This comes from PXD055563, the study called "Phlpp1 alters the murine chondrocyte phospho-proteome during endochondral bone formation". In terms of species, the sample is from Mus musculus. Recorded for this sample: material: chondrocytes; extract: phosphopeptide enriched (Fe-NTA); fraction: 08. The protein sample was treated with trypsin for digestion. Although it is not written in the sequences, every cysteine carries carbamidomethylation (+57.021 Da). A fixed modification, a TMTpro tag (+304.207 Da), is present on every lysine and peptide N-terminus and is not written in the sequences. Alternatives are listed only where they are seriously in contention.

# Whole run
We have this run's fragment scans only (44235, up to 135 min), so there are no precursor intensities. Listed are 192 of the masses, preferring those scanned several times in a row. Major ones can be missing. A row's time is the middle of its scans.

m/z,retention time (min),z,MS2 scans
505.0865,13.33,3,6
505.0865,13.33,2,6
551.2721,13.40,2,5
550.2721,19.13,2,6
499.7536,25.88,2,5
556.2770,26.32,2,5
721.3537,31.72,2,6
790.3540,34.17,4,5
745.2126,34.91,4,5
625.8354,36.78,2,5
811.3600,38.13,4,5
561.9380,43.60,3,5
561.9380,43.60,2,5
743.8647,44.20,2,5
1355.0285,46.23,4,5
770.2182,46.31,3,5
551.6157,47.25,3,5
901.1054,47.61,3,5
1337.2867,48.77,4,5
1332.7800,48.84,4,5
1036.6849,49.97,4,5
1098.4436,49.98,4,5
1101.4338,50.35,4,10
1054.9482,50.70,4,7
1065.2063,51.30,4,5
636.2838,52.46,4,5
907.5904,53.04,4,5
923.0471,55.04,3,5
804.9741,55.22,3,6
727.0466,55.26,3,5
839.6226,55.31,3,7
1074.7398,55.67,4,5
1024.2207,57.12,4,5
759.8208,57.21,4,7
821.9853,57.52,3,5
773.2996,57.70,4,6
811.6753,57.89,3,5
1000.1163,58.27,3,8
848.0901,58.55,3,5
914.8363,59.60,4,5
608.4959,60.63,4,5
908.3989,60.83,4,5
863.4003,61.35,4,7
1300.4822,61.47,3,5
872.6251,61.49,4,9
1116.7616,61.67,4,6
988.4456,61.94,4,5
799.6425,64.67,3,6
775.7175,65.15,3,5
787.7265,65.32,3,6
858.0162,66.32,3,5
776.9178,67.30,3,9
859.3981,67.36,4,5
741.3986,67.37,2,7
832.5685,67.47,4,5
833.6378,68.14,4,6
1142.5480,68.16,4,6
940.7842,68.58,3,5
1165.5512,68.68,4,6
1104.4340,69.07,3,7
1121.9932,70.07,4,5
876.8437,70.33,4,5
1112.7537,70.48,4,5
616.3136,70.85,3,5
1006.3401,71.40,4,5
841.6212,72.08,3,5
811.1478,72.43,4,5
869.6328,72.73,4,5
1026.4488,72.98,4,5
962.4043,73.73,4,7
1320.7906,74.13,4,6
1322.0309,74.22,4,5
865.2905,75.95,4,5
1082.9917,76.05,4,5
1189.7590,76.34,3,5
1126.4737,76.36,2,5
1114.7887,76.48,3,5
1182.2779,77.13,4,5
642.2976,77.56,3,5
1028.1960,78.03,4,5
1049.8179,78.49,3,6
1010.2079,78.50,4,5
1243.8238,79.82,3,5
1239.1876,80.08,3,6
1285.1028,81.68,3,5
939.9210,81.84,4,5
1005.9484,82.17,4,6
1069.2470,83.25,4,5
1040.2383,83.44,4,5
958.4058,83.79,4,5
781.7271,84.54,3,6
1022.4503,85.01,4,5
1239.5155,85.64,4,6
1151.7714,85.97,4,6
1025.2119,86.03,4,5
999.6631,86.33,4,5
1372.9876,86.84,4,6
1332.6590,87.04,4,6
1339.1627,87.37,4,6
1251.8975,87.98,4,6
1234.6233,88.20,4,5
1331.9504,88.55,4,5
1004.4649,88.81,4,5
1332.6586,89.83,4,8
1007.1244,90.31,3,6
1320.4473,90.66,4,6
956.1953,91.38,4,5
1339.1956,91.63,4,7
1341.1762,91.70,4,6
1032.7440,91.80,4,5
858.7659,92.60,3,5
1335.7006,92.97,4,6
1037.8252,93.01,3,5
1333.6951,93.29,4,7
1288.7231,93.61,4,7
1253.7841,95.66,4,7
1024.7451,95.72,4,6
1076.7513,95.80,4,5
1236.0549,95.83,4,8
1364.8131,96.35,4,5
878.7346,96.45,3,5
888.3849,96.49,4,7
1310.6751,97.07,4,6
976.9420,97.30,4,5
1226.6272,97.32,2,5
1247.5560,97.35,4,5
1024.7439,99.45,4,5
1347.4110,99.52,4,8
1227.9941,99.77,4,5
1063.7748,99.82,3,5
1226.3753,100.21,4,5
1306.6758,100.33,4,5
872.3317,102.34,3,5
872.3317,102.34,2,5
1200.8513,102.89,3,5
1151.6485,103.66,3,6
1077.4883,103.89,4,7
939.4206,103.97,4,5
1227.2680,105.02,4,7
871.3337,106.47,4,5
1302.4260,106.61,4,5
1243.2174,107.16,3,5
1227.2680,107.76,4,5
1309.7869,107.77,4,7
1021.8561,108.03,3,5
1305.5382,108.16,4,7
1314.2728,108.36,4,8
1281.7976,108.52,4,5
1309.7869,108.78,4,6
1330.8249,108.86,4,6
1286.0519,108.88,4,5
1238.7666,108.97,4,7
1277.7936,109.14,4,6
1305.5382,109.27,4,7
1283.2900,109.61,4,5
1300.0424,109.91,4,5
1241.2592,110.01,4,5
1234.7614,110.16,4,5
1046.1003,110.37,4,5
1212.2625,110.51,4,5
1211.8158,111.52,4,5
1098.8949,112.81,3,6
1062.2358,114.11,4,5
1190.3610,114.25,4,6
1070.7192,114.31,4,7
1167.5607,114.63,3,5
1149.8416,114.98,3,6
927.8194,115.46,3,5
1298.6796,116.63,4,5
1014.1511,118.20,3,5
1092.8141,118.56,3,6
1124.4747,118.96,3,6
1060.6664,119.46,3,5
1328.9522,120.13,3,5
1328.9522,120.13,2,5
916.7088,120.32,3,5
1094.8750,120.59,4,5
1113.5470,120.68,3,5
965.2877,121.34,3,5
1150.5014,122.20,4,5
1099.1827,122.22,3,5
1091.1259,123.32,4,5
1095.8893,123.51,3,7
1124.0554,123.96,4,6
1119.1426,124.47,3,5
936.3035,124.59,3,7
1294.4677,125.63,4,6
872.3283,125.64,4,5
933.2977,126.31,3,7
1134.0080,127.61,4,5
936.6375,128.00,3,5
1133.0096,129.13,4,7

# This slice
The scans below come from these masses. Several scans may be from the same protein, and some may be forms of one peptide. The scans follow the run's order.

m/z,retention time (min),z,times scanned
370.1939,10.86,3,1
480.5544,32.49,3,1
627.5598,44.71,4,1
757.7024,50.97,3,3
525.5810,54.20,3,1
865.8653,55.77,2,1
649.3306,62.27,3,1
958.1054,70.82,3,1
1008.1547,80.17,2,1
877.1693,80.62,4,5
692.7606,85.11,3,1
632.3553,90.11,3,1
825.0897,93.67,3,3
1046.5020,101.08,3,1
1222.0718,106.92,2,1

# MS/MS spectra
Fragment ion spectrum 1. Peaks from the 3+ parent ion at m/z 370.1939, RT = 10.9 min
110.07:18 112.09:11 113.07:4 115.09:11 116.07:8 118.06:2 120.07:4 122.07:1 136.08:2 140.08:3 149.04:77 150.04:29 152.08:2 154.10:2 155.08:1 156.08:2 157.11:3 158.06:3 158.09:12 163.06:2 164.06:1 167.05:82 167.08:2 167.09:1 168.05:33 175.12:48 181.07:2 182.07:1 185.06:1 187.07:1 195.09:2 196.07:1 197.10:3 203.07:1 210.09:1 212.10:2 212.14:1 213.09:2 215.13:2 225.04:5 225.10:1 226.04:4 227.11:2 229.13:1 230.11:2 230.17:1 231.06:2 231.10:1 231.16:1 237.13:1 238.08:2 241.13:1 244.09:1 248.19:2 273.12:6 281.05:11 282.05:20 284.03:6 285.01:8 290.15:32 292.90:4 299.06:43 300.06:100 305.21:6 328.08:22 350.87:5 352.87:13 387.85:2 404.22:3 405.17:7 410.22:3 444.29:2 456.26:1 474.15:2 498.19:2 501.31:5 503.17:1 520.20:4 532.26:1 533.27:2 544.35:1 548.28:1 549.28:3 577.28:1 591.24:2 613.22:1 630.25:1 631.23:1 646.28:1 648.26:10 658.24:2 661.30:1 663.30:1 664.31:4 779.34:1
Assignments: 175.12 -> y1; 290.15 -> y2; 405.17 -> y3; 520.20 -> y4; 591.24 -> y5; 648.26 -> y6; 231.16 -> b1++; 410.22 -> b5++; 157.11 -> y1-H2O; 158.09 -> y1-NH3; 273.12 -> y2-NH3; 503.17 -> y4-NH3; 630.25 -> y6-H2O; 631.23 -> y6-NH3; 501.31 -> b2-NH3; 112.09 -> imm(R-NH3); 305.21 -> cleaved tag
Putative peptide: RGADDDR
Estimated confidence: confident, 99%
From: Eukaryotic translation initiation factor 3 subunit A (Eif3a, P23116)

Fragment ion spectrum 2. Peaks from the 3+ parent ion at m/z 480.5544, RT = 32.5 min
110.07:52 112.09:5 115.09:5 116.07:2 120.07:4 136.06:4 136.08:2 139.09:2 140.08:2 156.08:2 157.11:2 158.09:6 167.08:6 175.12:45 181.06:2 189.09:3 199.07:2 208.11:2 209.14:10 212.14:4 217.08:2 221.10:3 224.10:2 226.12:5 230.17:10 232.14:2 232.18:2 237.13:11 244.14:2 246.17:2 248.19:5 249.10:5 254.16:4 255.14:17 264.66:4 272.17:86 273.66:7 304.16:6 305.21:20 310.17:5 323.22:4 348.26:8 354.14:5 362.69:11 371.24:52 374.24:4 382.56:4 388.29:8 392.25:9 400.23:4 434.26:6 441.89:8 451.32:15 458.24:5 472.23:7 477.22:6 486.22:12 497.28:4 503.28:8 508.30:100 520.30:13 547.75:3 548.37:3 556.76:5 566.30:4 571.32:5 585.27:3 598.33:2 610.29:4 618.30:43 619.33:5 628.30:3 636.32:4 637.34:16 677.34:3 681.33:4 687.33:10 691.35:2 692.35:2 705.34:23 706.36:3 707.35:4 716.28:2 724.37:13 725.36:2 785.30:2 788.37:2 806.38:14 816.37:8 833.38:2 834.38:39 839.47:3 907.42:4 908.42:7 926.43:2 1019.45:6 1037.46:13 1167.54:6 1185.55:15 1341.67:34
Assignments: 175.12 -> y1; 272.17 -> y2; 371.24 -> y3; 508.30 -> y4; 637.34 -> y5; 724.37 -> y6; 362.69 -> y6++; 434.26 -> b1; 716.28 -> b3; 157.11 -> y1-H2O; 158.09 -> y1-NH3; 254.16 -> y2-H2O; 255.14 -> y2-NH3; 619.33 -> y5-H2O; 310.17 -> y5-H2O++; 706.36 -> y6-H2O; 707.35 -> y6-NH3; 908.42 -> y8-H3PO4; 503.28 -> b2-H3PO4; 618.30 -> b3-H3PO4; 705.34 -> b4-H3PO4; 785.30 -> b4-H2O; 834.38 -> b5-H3PO4; 486.22 -> b6-H3PO4++; 189.09 -> internal SE-CO; 199.07 -> internal SE-H2O; 209.14 -> internal HV-CO; 217.08 -> internal SE; 237.13 -> internal HV; 354.14 -> internal SEH; 110.07 -> imm(H); 112.09 -> imm(R-NH3); 305.21 -> cleaved tag
Putative peptide: ES(ph)DSEHVPR
Estimated confidence: confident, 99%
From: Kinectin (Ktn1, Q61595)

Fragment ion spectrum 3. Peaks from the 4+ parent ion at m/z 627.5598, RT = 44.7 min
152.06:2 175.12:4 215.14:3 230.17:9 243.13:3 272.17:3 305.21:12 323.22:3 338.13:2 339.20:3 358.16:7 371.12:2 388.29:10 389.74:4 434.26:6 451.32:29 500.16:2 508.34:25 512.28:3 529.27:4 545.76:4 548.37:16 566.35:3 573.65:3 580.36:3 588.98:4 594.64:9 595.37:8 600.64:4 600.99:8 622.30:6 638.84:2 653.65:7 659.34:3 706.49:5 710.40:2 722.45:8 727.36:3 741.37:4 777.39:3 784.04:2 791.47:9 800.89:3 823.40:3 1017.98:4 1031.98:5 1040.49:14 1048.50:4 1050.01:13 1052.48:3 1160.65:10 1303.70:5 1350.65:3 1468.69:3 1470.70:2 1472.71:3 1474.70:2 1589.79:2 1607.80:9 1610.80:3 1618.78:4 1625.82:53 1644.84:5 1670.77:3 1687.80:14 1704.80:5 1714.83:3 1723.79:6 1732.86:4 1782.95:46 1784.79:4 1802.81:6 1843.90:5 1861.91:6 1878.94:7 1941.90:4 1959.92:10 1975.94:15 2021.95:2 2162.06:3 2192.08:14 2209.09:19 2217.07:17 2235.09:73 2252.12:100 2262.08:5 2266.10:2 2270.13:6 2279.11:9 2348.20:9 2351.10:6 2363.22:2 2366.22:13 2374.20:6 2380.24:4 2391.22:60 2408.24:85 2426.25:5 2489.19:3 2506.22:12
Assignments: 451.32 -> y1; 566.35 -> y2; 722.45 -> y3; 512.28 -> y5++; 434.26 -> b1; 339.20 -> b3++; 1732.86 -> y11-H3PO4; 1687.80 -> b11-H3PO4; 1843.90 -> b12-H3PO4; 305.21 -> cleaved tag
Putative peptide: ESRPS(ph)EEREWDRDK
Estimated confidence: likely, 70%
Close rivals: ES(ph)RPSEEREWDRDK (unlikely, 20%)
Too few site-determining ions to place the modification firmly.
From: Eukaryotic translation initiation factor 3 subunit A (Eif3a, P23116)

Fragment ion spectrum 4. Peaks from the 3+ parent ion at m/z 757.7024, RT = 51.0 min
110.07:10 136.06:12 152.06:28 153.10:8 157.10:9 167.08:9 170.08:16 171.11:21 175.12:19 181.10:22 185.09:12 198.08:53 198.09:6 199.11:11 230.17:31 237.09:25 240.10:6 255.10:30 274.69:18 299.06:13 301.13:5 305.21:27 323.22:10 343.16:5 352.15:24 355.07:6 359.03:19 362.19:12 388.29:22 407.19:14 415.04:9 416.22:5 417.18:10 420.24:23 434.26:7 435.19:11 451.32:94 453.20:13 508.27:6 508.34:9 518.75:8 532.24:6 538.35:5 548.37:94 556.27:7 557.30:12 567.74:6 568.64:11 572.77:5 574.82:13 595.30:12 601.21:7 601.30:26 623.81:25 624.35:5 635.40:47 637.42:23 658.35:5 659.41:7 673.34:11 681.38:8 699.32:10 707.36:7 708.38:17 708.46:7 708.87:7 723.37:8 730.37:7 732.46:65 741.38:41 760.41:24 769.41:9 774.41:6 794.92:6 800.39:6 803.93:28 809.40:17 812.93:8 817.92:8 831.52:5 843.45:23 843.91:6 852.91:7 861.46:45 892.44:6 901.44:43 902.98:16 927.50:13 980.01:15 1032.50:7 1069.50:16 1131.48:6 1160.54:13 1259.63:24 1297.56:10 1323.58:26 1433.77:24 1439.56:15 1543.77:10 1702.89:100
Assignments: 451.32 -> y1; 548.37 -> y2; 274.69 -> y2++; 635.40 -> y3; 732.46 -> y4; 831.52 -> y5; 420.24 -> b1; 557.30 -> b2; 658.35 -> b3; 1439.56 -> b10; 707.36 -> y11-H2O++; 741.38 -> b4-H3PO4; 567.74 -> b7-H2O++; 601.21 -> internal PSEN(deam)GD; 110.07 -> imm(H); 305.21 -> cleaved tag
Putative peptide: DHTT(ph)PSEN(deam)GDVPSPK picked at isotope +1
Estimated confidence: probable, 90%
From: UPF0606 protein KIAA1549 (Kiaa1549, Q68FD9)

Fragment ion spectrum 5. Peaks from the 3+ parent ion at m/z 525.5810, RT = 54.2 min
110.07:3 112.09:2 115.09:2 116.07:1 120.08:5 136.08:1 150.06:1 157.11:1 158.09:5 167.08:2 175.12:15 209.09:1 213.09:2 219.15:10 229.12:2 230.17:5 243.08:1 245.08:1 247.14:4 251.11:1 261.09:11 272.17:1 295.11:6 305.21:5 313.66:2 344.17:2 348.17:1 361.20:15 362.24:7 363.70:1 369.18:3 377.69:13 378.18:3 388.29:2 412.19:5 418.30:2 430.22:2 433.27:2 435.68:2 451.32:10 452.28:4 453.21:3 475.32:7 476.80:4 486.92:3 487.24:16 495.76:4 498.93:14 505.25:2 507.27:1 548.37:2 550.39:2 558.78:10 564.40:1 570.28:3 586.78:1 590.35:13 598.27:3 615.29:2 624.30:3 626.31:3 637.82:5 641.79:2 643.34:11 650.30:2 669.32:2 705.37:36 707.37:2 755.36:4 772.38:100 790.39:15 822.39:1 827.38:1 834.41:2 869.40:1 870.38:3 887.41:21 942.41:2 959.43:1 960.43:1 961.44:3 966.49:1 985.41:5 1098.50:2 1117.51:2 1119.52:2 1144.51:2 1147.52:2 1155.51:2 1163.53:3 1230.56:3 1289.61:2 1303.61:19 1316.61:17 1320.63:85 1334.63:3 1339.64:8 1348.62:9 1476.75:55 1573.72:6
Assignments: 175.12 -> y1; 361.20 -> y2; 435.68 -> y6++; 362.24 -> b1; 475.32 -> b2; 590.35 -> b3; 705.37 -> b4; 834.41 -> b5; 495.76 -> b6++; 157.11 -> y1-H2O; 158.09 -> y1-NH3; 344.17 -> y2-NH3; 430.22 -> y3-H3PO4; 487.24 -> y4-H3PO4; 643.34 -> y5-H3PO4; 772.38 -> y6-H3PO4; 887.41 -> y7-H3PO4; 558.78 -> b8-H3PO4++; 112.09 -> imm(R-NH3); 305.21 -> cleaved tag
Putative peptide: GLDDERGS(ph)WR
Estimated confidence: confident, 99%
From: Eukaryotic translation initiation factor 3 subunit A (Eif3a, P23116)

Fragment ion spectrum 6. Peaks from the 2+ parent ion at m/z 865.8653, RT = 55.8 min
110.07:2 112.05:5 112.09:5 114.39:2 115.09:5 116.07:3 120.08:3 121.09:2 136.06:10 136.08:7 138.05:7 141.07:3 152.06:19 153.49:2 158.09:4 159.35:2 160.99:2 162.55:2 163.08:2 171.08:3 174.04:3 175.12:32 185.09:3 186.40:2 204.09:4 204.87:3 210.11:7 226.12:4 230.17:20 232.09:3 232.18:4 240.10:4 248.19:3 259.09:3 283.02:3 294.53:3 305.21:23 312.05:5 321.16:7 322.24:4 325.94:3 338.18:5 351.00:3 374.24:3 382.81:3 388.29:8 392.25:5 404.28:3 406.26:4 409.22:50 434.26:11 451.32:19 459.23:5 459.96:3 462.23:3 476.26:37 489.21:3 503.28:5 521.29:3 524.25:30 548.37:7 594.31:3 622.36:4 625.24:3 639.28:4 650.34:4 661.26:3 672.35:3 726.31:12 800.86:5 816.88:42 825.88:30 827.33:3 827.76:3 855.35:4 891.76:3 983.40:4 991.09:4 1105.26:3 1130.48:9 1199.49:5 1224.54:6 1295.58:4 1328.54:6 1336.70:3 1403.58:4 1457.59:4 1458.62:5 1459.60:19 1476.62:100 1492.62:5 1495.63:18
Assignments: 175.12 -> y1; 338.18 -> y2; 409.22 -> y3; 524.25 -> y4; 639.28 -> y5; 726.31 -> y6; 855.35 -> y7; 983.40 -> y8; 1130.48 -> y9; 434.26 -> b1; 158.09 -> y1-NH3; 321.16 -> y2-NH3; 1199.49 -> y10-H3PO4; 503.28 -> b2-H3PO4; 650.34 -> b3-H3PO4; 1224.54 -> b8-H3PO4; 1295.58 -> b9-H3PO4; 406.26 -> a1; 816.88 -> p-H3PO4++; 112.09 -> imm(R-NH3); 120.08 -> imm(F); 136.08 -> imm(Y); 305.21 -> cleaved tag
Putative peptide: ES(ph)FQESDDAYR
Estimated confidence: confident, 99%
From: Terminal uridylyltransferase 7 (Tut7, Q5BLK4)

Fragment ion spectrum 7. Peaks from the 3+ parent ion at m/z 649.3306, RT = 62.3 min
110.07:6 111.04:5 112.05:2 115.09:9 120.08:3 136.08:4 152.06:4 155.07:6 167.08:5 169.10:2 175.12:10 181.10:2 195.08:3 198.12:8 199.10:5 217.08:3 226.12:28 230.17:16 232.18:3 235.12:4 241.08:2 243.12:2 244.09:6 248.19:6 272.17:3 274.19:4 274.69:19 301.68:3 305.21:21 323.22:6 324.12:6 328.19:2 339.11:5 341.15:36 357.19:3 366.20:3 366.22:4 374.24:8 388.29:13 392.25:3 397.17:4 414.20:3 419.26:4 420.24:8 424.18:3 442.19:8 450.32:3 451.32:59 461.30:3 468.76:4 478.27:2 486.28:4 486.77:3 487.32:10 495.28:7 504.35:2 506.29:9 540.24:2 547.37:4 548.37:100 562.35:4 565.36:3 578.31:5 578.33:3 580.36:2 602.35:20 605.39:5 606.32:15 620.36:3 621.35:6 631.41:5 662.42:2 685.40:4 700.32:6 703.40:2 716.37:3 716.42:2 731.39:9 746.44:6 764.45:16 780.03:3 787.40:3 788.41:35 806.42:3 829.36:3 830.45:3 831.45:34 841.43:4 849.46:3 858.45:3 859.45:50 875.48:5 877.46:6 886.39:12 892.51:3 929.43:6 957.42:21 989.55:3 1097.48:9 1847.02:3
Assignments: 451.32 -> y1; 548.37 -> y2; 274.69 -> y2++; 764.45 -> y4; 892.51 -> y5; 989.55 -> y6; 495.28 -> y6++; 700.32 -> b3; 829.36 -> b4; 886.39 -> b5; 957.42 -> b6; 631.41 -> y3-H2O; 746.44 -> y4-H2O; 875.48 -> y5-NH3; 486.28 -> y6-H2O++; 486.77 -> y6-NH3++; 487.32 -> b2-H3PO4; 602.35 -> b3-H3PO4; 731.39 -> b4-H3PO4; 788.41 -> b5-H3PO4; 859.45 -> b6-H3PO4; 929.43 -> a6; 169.10 -> internal AP; 198.12 -> internal PQ-CO; 217.08 -> internal DT; 226.12 -> internal PQ; 244.09 -> internal QD; 341.15 -> internal PQD; 442.19 -> internal PQDT; 305.21 -> cleaved tag
Putative peptide: S(ph)LDEGAPQDTPK
Estimated confidence: confident, 99%
From: RNA exonuclease 1 homolog (Rexo1, Q7TT28)

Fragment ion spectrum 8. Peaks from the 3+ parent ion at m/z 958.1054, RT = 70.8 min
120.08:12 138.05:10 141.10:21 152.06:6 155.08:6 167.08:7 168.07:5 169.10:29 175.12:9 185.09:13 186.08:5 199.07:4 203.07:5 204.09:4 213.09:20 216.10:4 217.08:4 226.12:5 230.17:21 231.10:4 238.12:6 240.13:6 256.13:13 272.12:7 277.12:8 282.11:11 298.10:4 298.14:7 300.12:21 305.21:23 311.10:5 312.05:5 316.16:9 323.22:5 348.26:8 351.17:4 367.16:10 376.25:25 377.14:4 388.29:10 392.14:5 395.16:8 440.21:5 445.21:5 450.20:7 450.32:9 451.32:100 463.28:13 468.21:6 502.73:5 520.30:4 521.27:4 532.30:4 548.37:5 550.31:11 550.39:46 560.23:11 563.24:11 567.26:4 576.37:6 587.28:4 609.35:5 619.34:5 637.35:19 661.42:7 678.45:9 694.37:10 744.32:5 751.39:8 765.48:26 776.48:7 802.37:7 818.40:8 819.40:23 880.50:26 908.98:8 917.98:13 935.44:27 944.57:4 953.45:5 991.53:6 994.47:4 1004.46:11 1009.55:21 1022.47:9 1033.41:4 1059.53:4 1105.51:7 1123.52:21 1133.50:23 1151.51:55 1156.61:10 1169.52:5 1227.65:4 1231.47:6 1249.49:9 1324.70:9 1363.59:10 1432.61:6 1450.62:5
Assignments: 451.32 -> y1; 550.39 -> y2; 678.45 -> y3; 765.48 -> y4; 880.50 -> y5; 1009.55 -> y6; 1156.61 -> y7; 1227.65 -> y8; 1324.70 -> y9; 376.25 -> b1; 463.28 -> b2; 550.31 -> b3; 637.35 -> b4; 694.37 -> b5; 751.39 -> b6; 1033.41 -> b8; 1249.49 -> b10; 661.42 -> y3-NH3; 991.53 -> y6-H2O; 532.30 -> b3-H2O; 619.34 -> b4-H2O; 935.44 -> b8-H3PO4; 1022.47 -> b9-H3PO4; 1151.51 -> b10-H3PO4; 1231.47 -> b10-H2O; 1363.59 -> b12-H3PO4; 1450.62 -> b13-H3PO4; 348.26 -> a1; 609.35 -> a4; 141.10 -> internal PA-CO; 167.08 -> internal SP-H2O; 169.10 -> internal PA; 185.09 -> internal SP; 199.07 -> internal SE-H2O; 203.07 -> internal DS; 213.09 -> internal PD; 216.10 -> internal SQ; 217.08 -> internal SE; 238.12 -> internal SPA-H2O; 256.13 -> internal SPA; 277.12 -> internal FE; 282.11 -> internal PDS-H2O; 300.12 -> internal PDS; 316.16 -> internal PAF; 392.14 -> internal FED; 445.21 -> internal PAFE; 468.21 -> internal PDSPA; 560.23 -> internal PAFED; 120.08 -> imm(F); 305.21 -> cleaved tag
Putative peptide: ASSSGGS(ph)DSEPDSPAFEDSQVK
Estimated confidence: likely, 80%
Close rivals: ASSSGGSDS(ph)EPDSPAFEDSQVK (unlikely, 15%)
Too few site-determining ions to place the modification firmly.
From: Sterol regulatory element-binding protein 1 (Srebf1, Q9WTN3)

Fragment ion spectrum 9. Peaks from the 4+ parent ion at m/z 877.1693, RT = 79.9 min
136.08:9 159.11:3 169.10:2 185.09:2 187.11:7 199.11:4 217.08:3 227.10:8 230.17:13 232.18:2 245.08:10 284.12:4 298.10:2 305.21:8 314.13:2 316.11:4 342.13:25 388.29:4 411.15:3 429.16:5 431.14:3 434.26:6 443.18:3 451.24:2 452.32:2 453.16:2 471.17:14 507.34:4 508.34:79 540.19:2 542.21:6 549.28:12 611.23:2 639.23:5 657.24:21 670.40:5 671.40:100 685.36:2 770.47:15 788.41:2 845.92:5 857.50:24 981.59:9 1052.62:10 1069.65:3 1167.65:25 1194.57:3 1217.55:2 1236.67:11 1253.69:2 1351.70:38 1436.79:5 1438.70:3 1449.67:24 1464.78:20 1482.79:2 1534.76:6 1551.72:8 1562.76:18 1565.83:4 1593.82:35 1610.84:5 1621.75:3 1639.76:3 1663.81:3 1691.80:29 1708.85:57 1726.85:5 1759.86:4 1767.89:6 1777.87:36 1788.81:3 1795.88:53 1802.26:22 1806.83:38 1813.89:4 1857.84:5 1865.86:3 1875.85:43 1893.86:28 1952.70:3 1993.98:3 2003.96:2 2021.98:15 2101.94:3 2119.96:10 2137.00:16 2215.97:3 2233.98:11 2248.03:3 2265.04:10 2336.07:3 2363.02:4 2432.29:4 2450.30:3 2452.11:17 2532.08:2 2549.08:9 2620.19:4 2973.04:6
Assignments: 508.34 -> y2; 671.40 -> y3; 770.47 -> y4; 857.50 -> y5; 434.26 -> b1; 549.28 -> b2; 981.59 -> b3; 1052.62 -> b4; 1167.65 -> b5; 1449.67 -> b7; 1562.76 -> b8; 1691.80 -> b9; 1806.83 -> b10; 1893.86 -> b11; 2119.96 -> b13; 1236.67 -> b6-H3PO4; 1351.70 -> b7-H3PO4; 1464.78 -> b8-H3PO4; 1593.82 -> b9-H3PO4; 1708.85 -> b10-H3PO4; 1788.81 -> b10-H2O; 1795.88 -> b11-H3PO4; 1875.85 -> b11-H2O; 2021.98 -> b13-H3PO4; 2101.94 -> b13-H2O; 2137.00 -> b14-H3PO4; 2452.11 -> b17-H3PO4; 2532.08 -> b17-H2O; 1534.76 -> a8; 1663.81 -> a9; 1865.86 -> a11; 159.11 -> internal VS-CO; 169.10 -> internal VS-H2O; 185.09 -> internal SP; 187.11 -> internal VS; 199.11 -> internal PE-CO; 217.08 -> internal ED-CO; 227.10 -> internal PE; 245.08 -> internal ED; 298.10 -> internal DEA-H2O; 314.13 -> internal SPE; 316.11 -> internal DEA; 342.13 -> internal PED; 429.16 -> internal EDSP; 431.14 -> internal DEAD; 471.17 -> internal PEDE; 542.21 -> internal PEDEA; 657.24 -> internal PEDEAD; 136.08 -> imm(Y); 305.21 -> cleaved tag
Putative peptide: EDKADS(ph)DLEDSPEDEADVSVYGK
Estimated confidence: probable, 95%
From: Kinesin-like protein KIF20A (Kif20a, P97329)

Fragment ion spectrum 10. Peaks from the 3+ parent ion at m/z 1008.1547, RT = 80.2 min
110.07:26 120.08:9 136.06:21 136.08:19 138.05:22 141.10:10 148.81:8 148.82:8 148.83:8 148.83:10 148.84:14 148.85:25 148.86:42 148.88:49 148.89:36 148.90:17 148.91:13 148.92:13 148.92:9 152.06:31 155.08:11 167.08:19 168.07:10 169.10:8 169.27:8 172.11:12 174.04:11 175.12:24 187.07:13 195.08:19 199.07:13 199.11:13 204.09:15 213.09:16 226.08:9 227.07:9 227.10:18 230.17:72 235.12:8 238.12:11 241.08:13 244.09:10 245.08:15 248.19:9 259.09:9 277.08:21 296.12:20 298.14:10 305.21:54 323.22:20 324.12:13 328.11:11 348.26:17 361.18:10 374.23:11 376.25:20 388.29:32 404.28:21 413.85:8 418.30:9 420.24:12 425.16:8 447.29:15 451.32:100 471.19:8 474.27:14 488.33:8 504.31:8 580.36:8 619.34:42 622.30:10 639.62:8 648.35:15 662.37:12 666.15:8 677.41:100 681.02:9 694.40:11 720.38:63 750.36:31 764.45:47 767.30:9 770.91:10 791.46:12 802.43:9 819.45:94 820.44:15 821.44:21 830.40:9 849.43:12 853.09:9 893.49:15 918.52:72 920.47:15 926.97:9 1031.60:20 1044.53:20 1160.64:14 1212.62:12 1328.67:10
Assignments: 451.32 -> y1; 580.36 -> y2; 677.41 -> y3; 764.45 -> y4; 893.49 -> y5; 376.25 -> b1; 447.29 -> b2; 504.31 -> b3; 619.34 -> b4; 720.38 -> b5; 819.45 -> b6; 918.52 -> b7; 1031.60 -> b8; 1160.64 -> b9; 348.26 -> a1; 791.46 -> a6; 244.09 -> internal AGD; 305.21 -> cleaved tag
Putative peptide: AAGDTVVIENSDIS(ph)PEM(ox)ESPEK
Estimated confidence: likely, 80%
Close rivals: AAGDTVVIENS(ph)DISPEM(ox)ESPEK (unlikely, 20%)
Too few site-determining ions to place the modification firmly.
From: Kinectin (Ktn1, Q61595)

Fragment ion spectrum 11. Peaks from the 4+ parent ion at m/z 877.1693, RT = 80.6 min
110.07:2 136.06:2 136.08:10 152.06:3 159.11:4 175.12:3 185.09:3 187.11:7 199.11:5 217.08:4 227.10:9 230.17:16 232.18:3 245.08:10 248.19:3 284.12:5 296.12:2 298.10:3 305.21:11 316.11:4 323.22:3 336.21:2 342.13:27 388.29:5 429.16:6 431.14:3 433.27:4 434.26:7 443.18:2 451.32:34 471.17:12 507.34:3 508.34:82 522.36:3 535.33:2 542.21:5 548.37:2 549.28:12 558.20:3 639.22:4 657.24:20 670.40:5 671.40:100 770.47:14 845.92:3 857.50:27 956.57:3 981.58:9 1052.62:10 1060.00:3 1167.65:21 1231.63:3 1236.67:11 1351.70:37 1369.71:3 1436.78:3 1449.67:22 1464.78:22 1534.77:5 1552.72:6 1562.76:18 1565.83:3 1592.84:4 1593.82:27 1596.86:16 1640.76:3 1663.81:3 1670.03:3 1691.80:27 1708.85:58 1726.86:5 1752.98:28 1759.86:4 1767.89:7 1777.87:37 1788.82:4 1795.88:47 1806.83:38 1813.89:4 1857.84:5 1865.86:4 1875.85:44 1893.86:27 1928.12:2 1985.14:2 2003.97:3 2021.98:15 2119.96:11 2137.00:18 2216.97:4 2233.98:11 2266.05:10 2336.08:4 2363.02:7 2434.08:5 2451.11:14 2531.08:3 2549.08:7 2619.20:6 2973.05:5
The same precursor as scan 9. The peaks in common include that scan's b9, b10, b11, b13, y2, y3, y4 and y5.
Assignments: 451.32 -> y1; 508.34 -> y2; 671.40 -> y3; 336.21 -> y3++; 770.47 -> y4; 857.50 -> y5; 956.57 -> y6; 434.26 -> b1; 549.28 -> b2; 981.58 -> b3; 1052.62 -> b4; 1167.65 -> b5; 1449.67 -> b7; 1562.76 -> b8; 1691.80 -> b9; 1806.83 -> b10; 1893.86 -> b11; 2119.96 -> b13; 1236.67 -> b6-H3PO4; 1351.70 -> b7-H3PO4; 1464.78 -> b8-H3PO4; 1593.82 -> b9-H3PO4; 1708.85 -> b10-H3PO4; 1788.82 -> b10-H2O; 1795.88 -> b11-H3PO4; 1875.85 -> b11-H2O; 2021.98 -> b13-H3PO4; 2137.00 -> b14-H3PO4; 2216.97 -> b14-H2O; 2266.05 -> b15-H3PO4; 1534.77 -> a8; 1663.81 -> a9; 1865.86 -> a11; 159.11 -> internal VS-CO; 185.09 -> internal SP; 187.11 -> internal VS; 199.11 -> internal PE-CO; 217.08 -> internal ED-CO; 227.10 -> internal PE; 245.08 -> internal ED; 298.10 -> internal DEA-H2O; 316.11 -> internal DEA; 342.13 -> internal PED; 429.16 -> internal EDSP; 431.14 -> internal DEAD; 471.17 -> internal PEDE; 542.21 -> internal PEDEA; 657.24 -> internal PEDEAD; 136.08 -> imm(Y); 305.21 -> cleaved tag
Putative peptide: EDKADS(ph)DLEDSPEDEADVSVYGK
Estimated confidence: confident, 98%
From: Kinesin-like protein KIF20A (Kif20a, P97329)

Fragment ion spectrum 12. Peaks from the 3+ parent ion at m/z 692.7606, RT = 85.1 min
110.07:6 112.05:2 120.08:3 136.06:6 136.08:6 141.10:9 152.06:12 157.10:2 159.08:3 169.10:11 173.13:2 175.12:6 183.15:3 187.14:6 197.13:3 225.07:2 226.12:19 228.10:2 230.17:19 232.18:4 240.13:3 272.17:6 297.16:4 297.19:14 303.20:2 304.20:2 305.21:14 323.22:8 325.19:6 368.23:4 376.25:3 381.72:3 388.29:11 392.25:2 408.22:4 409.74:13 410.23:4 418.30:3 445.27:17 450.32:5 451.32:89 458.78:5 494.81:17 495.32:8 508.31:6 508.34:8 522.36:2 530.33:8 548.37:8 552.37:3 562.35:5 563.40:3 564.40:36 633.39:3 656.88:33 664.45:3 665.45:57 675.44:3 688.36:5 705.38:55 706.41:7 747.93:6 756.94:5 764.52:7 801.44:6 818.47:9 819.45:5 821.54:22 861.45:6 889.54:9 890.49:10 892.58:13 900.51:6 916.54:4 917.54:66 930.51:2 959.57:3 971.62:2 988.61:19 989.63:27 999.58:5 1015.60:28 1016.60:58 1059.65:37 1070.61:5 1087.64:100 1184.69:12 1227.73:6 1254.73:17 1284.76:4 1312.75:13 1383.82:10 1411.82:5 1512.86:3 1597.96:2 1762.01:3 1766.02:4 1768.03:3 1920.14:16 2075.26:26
Assignments: 451.32 -> y1; 564.40 -> y2; 665.45 -> y3; 764.52 -> y4; 821.54 -> y5; 892.58 -> y6; 989.63 -> y7; 495.32 -> y7++; 705.38 -> b3; 818.47 -> b4; 409.74 -> b4++; 917.54 -> b5; 1016.60 -> b6; 1087.64 -> b7; 1184.69 -> b8; 1312.75 -> b10; 656.88 -> b10++; 1411.82 -> b11; 706.41 -> b11++; 1512.86 -> b12; 756.94 -> b12++; 971.62 -> y7-H2O; 1597.96 -> y13-H2O; 688.36 -> b3-NH3; 801.44 -> b4-NH3; 900.51 -> b5-NH3; 999.58 -> b6-NH3; 1070.61 -> b7-NH3; 747.93 -> b12-H2O++; 889.54 -> a5; 988.61 -> a6; 1059.65 -> a7; 1284.76 -> a10; 1383.82 -> a11; 141.10 -> internal AP-CO; 157.10 -> internal GV; 169.10 -> internal AP; 226.12 -> internal PAG; 240.13 -> internal APA; 297.16 -> internal APAG; 325.19 -> internal PAGV; 305.21 -> cleaved tag
Putative peptide: REDLVVAPAGVTLK
Estimated confidence: confident, 99%
From: Inosine-5'-monophosphate dehydrogenase 2 (Impdh2, P24547)

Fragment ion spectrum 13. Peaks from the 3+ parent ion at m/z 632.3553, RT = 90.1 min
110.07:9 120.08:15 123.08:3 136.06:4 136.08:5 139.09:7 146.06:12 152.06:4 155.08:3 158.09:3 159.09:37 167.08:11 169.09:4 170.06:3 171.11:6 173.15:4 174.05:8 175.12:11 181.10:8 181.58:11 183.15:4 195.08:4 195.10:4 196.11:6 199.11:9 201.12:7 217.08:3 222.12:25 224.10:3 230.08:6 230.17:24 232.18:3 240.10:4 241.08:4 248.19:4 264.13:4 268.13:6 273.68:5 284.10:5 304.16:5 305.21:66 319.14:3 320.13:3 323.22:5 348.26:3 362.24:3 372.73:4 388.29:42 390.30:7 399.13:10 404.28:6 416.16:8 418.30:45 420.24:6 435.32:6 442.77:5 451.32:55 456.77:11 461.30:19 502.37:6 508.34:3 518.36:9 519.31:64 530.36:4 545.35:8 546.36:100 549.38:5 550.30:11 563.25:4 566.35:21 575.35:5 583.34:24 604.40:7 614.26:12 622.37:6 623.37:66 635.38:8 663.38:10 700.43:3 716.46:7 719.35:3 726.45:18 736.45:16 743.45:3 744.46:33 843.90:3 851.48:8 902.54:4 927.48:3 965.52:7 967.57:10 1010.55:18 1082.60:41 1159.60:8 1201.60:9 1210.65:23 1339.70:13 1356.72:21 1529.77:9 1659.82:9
Assignments: 451.32 -> y1; 566.35 -> y2; 623.37 -> y3; 736.45 -> y4; 851.48 -> y5; 965.52 -> y6; 418.30 -> b1; 546.36 -> b2; 744.46 -> b4; 1159.60 -> b7; 726.45 -> b4-H2O; 390.30 -> a1; 518.36 -> a2; 716.46 -> a4; 416.16 -> internal WND; 614.26 -> internal PTWND; 159.09 -> imm(W); 305.21 -> cleaved tag
Putative peptide: LQPTWNDLGDK
Estimated confidence: confident, 99%
From: Thioredoxin domain-containing protein 5 (Txndc5, Q91W90)

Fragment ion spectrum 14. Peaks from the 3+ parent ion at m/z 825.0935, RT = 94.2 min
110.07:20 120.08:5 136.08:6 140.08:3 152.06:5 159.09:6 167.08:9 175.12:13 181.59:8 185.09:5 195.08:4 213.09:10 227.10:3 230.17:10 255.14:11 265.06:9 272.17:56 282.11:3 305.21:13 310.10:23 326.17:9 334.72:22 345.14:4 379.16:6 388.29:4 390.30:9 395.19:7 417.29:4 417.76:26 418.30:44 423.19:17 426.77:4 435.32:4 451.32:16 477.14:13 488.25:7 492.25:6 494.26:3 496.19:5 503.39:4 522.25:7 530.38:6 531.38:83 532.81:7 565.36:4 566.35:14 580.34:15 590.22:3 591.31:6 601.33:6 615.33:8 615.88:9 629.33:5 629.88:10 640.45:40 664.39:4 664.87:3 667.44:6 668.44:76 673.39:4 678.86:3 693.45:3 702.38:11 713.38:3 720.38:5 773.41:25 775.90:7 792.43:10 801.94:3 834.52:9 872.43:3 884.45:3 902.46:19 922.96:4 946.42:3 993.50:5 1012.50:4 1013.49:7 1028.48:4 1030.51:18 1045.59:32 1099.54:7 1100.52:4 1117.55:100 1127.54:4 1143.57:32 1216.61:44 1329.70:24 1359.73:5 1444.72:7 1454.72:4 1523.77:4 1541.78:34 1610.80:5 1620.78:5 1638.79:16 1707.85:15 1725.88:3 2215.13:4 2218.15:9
Assignments: 175.12 -> y1; 272.17 -> y2; 488.25 -> y4; 601.33 -> y5; 702.38 -> y6; 773.41 -> y7; 902.46 -> y8; 1030.51 -> y9; 1117.55 -> y10; 1216.61 -> y11; 1329.70 -> y12; 1444.72 -> y13; 1541.78 -> y14; 1028.48 -> y18++; 418.30 -> b1; 531.38 -> b2; 668.44 -> b3; 334.72 -> b3++; 629.33 -> b8++; 678.86 -> b9++; 255.14 -> y2-NH3; 884.45 -> y8-H2O; 1012.50 -> y9-H2O; 1013.49 -> y9-NH3; 1099.54 -> y10-H2O; 1100.52 -> y10-NH3; 1523.77 -> y14-H2O; 1610.80 -> y15-H3PO4; 1707.85 -> y16-H3PO4; 922.96 -> y17-H3PO4++; 834.52 -> b5-H3PO4; 417.76 -> b5-H3PO4++; 580.34 -> b8-H3PO4++; 629.88 -> b9-H3PO4++; 673.39 -> b10-H3PO4++; 713.38 -> b10-H2O++; 801.94 -> b12-H3PO4++; 390.30 -> a1; 503.39 -> a2; 640.45 -> a3; 792.43 -> p-H3PO4+++; 185.09 -> internal PD-CO; 213.09 -> internal PD; 227.10 -> internal EP; 265.06 -> internal PS(ph); 326.17 -> internal PDL; 345.14 -> internal SQE; 477.14 -> internal PS(ph)PD; 590.22 -> internal PS(ph)PDL; 110.07 -> imm(H); 305.21 -> cleaved tag
Putative peptide: LLHPS(ph)PDLVSQEATLSEPR
Estimated confidence: confident, 99%
From: C-Maf-inducing protein (Cmip, Q9D486)

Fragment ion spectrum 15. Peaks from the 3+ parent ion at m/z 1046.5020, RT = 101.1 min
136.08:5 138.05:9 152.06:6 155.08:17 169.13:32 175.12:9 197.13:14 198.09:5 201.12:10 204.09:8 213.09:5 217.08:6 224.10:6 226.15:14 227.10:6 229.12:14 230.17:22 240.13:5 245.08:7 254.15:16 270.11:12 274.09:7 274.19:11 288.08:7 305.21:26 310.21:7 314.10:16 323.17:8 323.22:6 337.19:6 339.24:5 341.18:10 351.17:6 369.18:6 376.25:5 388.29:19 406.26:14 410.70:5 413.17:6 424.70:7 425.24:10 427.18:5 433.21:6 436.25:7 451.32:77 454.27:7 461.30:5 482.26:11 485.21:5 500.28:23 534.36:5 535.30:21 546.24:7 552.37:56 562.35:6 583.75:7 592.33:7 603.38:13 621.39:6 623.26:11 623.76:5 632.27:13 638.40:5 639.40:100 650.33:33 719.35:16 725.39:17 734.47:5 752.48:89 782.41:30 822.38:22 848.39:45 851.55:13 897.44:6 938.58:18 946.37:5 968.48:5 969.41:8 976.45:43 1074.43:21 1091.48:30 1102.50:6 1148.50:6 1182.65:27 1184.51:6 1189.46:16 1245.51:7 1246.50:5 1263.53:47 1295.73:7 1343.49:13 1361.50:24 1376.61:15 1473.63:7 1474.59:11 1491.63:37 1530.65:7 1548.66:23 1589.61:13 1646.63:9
Assignments: 451.32 -> y1; 552.37 -> y2; 639.40 -> y3; 752.48 -> y4; 851.55 -> y5; 938.58 -> y6; 1182.65 -> y8; 1295.73 -> y9; 406.26 -> b1; 535.30 -> b2; 650.33 -> b3; 946.37 -> b5; 1074.43 -> b6; 1189.46 -> b7; 1361.50 -> b9; 1474.59 -> b10; 1589.61 -> b11; 1646.63 -> b12; 534.36 -> y2-H2O; 621.39 -> y3-H2O; 734.47 -> y4-H2O; 719.35 -> b4-H3PO4; 848.39 -> b5-H3PO4; 976.45 -> b6-H3PO4; 1091.48 -> b7-H3PO4; 1148.50 -> b8-H3PO4; 1263.53 -> b9-H3PO4; 1343.49 -> b9-H2O; 1376.61 -> b10-H3PO4; 1491.63 -> b11-H3PO4; 1548.66 -> b12-H3PO4; 155.08 -> internal GP; 169.13 -> internal PV-CO; 197.13 -> internal PV; 201.12 -> internal LS; 217.08 -> internal ES; 229.12 -> internal DL; 245.08 -> internal ED; 254.15 -> internal GPV; 270.11 -> internal DGP; 288.08 -> internal DGD; 310.21 -> internal PVI; 369.18 -> internal DGPV; 425.24 -> internal PVID; 305.21 -> cleaved tag
Putative peptide: TEDS(ph)EQDGDLDGPVIDESVLSTK
Estimated confidence: confident, 99%
From: Terminal uridylyltransferase 7 (Tut7, Q5BLK4)

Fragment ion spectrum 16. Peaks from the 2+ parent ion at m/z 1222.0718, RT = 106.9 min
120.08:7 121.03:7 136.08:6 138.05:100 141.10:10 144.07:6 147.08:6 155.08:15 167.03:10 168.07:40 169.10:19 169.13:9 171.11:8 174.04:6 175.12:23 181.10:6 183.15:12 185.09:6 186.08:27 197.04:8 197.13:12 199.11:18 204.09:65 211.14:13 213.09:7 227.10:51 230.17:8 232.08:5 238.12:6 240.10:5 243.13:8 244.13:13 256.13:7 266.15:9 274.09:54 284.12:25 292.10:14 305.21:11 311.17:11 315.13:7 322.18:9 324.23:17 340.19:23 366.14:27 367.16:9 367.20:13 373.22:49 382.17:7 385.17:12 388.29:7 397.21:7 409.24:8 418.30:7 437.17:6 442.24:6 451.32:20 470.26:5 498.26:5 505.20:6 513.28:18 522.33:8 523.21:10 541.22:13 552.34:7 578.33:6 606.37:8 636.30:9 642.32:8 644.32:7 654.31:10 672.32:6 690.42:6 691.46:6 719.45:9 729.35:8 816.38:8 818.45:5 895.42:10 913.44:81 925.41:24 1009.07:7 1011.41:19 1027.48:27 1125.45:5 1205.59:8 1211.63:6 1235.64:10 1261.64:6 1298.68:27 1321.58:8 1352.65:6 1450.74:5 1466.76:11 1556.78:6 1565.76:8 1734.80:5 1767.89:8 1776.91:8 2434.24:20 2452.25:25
Assignments: no assignments
Putative peptide: no peptide assigned

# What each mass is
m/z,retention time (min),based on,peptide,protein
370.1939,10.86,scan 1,RGADDDR,Eif3a
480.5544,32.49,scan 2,ES(ph)DSEHVPR,Ktn1
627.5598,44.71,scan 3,ESRPS(ph)EEREWDRDK (site uncertain),Eif3a
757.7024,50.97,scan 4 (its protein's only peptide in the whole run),DHTT(ph)PSEN(deam)GDVPSPK picked at isotope +1,Kiaa1549 (rests on one peptide)
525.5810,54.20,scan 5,GLDDERGS(ph)WR,Eif3a
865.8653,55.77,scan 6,ES(ph)FQESDDAYR,Tut7
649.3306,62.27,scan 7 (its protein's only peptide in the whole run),S(ph)LDEGAPQDTPK,Rexo1 (rests on one peptide)
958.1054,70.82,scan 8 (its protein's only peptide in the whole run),ASSSGGS(ph)DSEPDSPAFEDSQVK (site uncertain),Srebf1 (rests on one peptide)
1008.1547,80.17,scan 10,AAGDTVVIENSDIS(ph)PEM(ox)ESPEK (site uncertain),Ktn1
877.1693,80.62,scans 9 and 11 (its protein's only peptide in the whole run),EDKADS(ph)DLEDSPEDEADVSVYGK,Kif20a (rests on one peptide)
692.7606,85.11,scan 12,REDLVVAPAGVTLK,Impdh2
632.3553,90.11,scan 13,LQPTWNDLGDK,Txndc5
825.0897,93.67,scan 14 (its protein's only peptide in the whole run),LLHPS(ph)PDLVSQEATLSEPR,Cmip (rests on one peptide)
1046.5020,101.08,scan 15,TEDS(ph)EQDGDLDGPVIDESVLSTK,Tut7
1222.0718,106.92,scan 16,unlabelled,-

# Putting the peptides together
- Scans 1, 3 and 5: 3 peptides of Eukaryotic translation initiation factor 3 subunit A (Eif3a, P23116). These scans cover residues 1021-1030, 1101-1107 and 1155-1168 of its 1344 residues.
- Scans 2 and 10: 2 peptides of Kinectin (Ktn1, Q61595). These scans cover residues 74-82 and 1277-1298 of its 1327 residues.
- Scans 6 and 15: 2 peptides of Terminal uridylyltransferase 7 (Tut7, Q5BLK4). These scans cover residues 131-141 and 190-212 of its 1491 residues.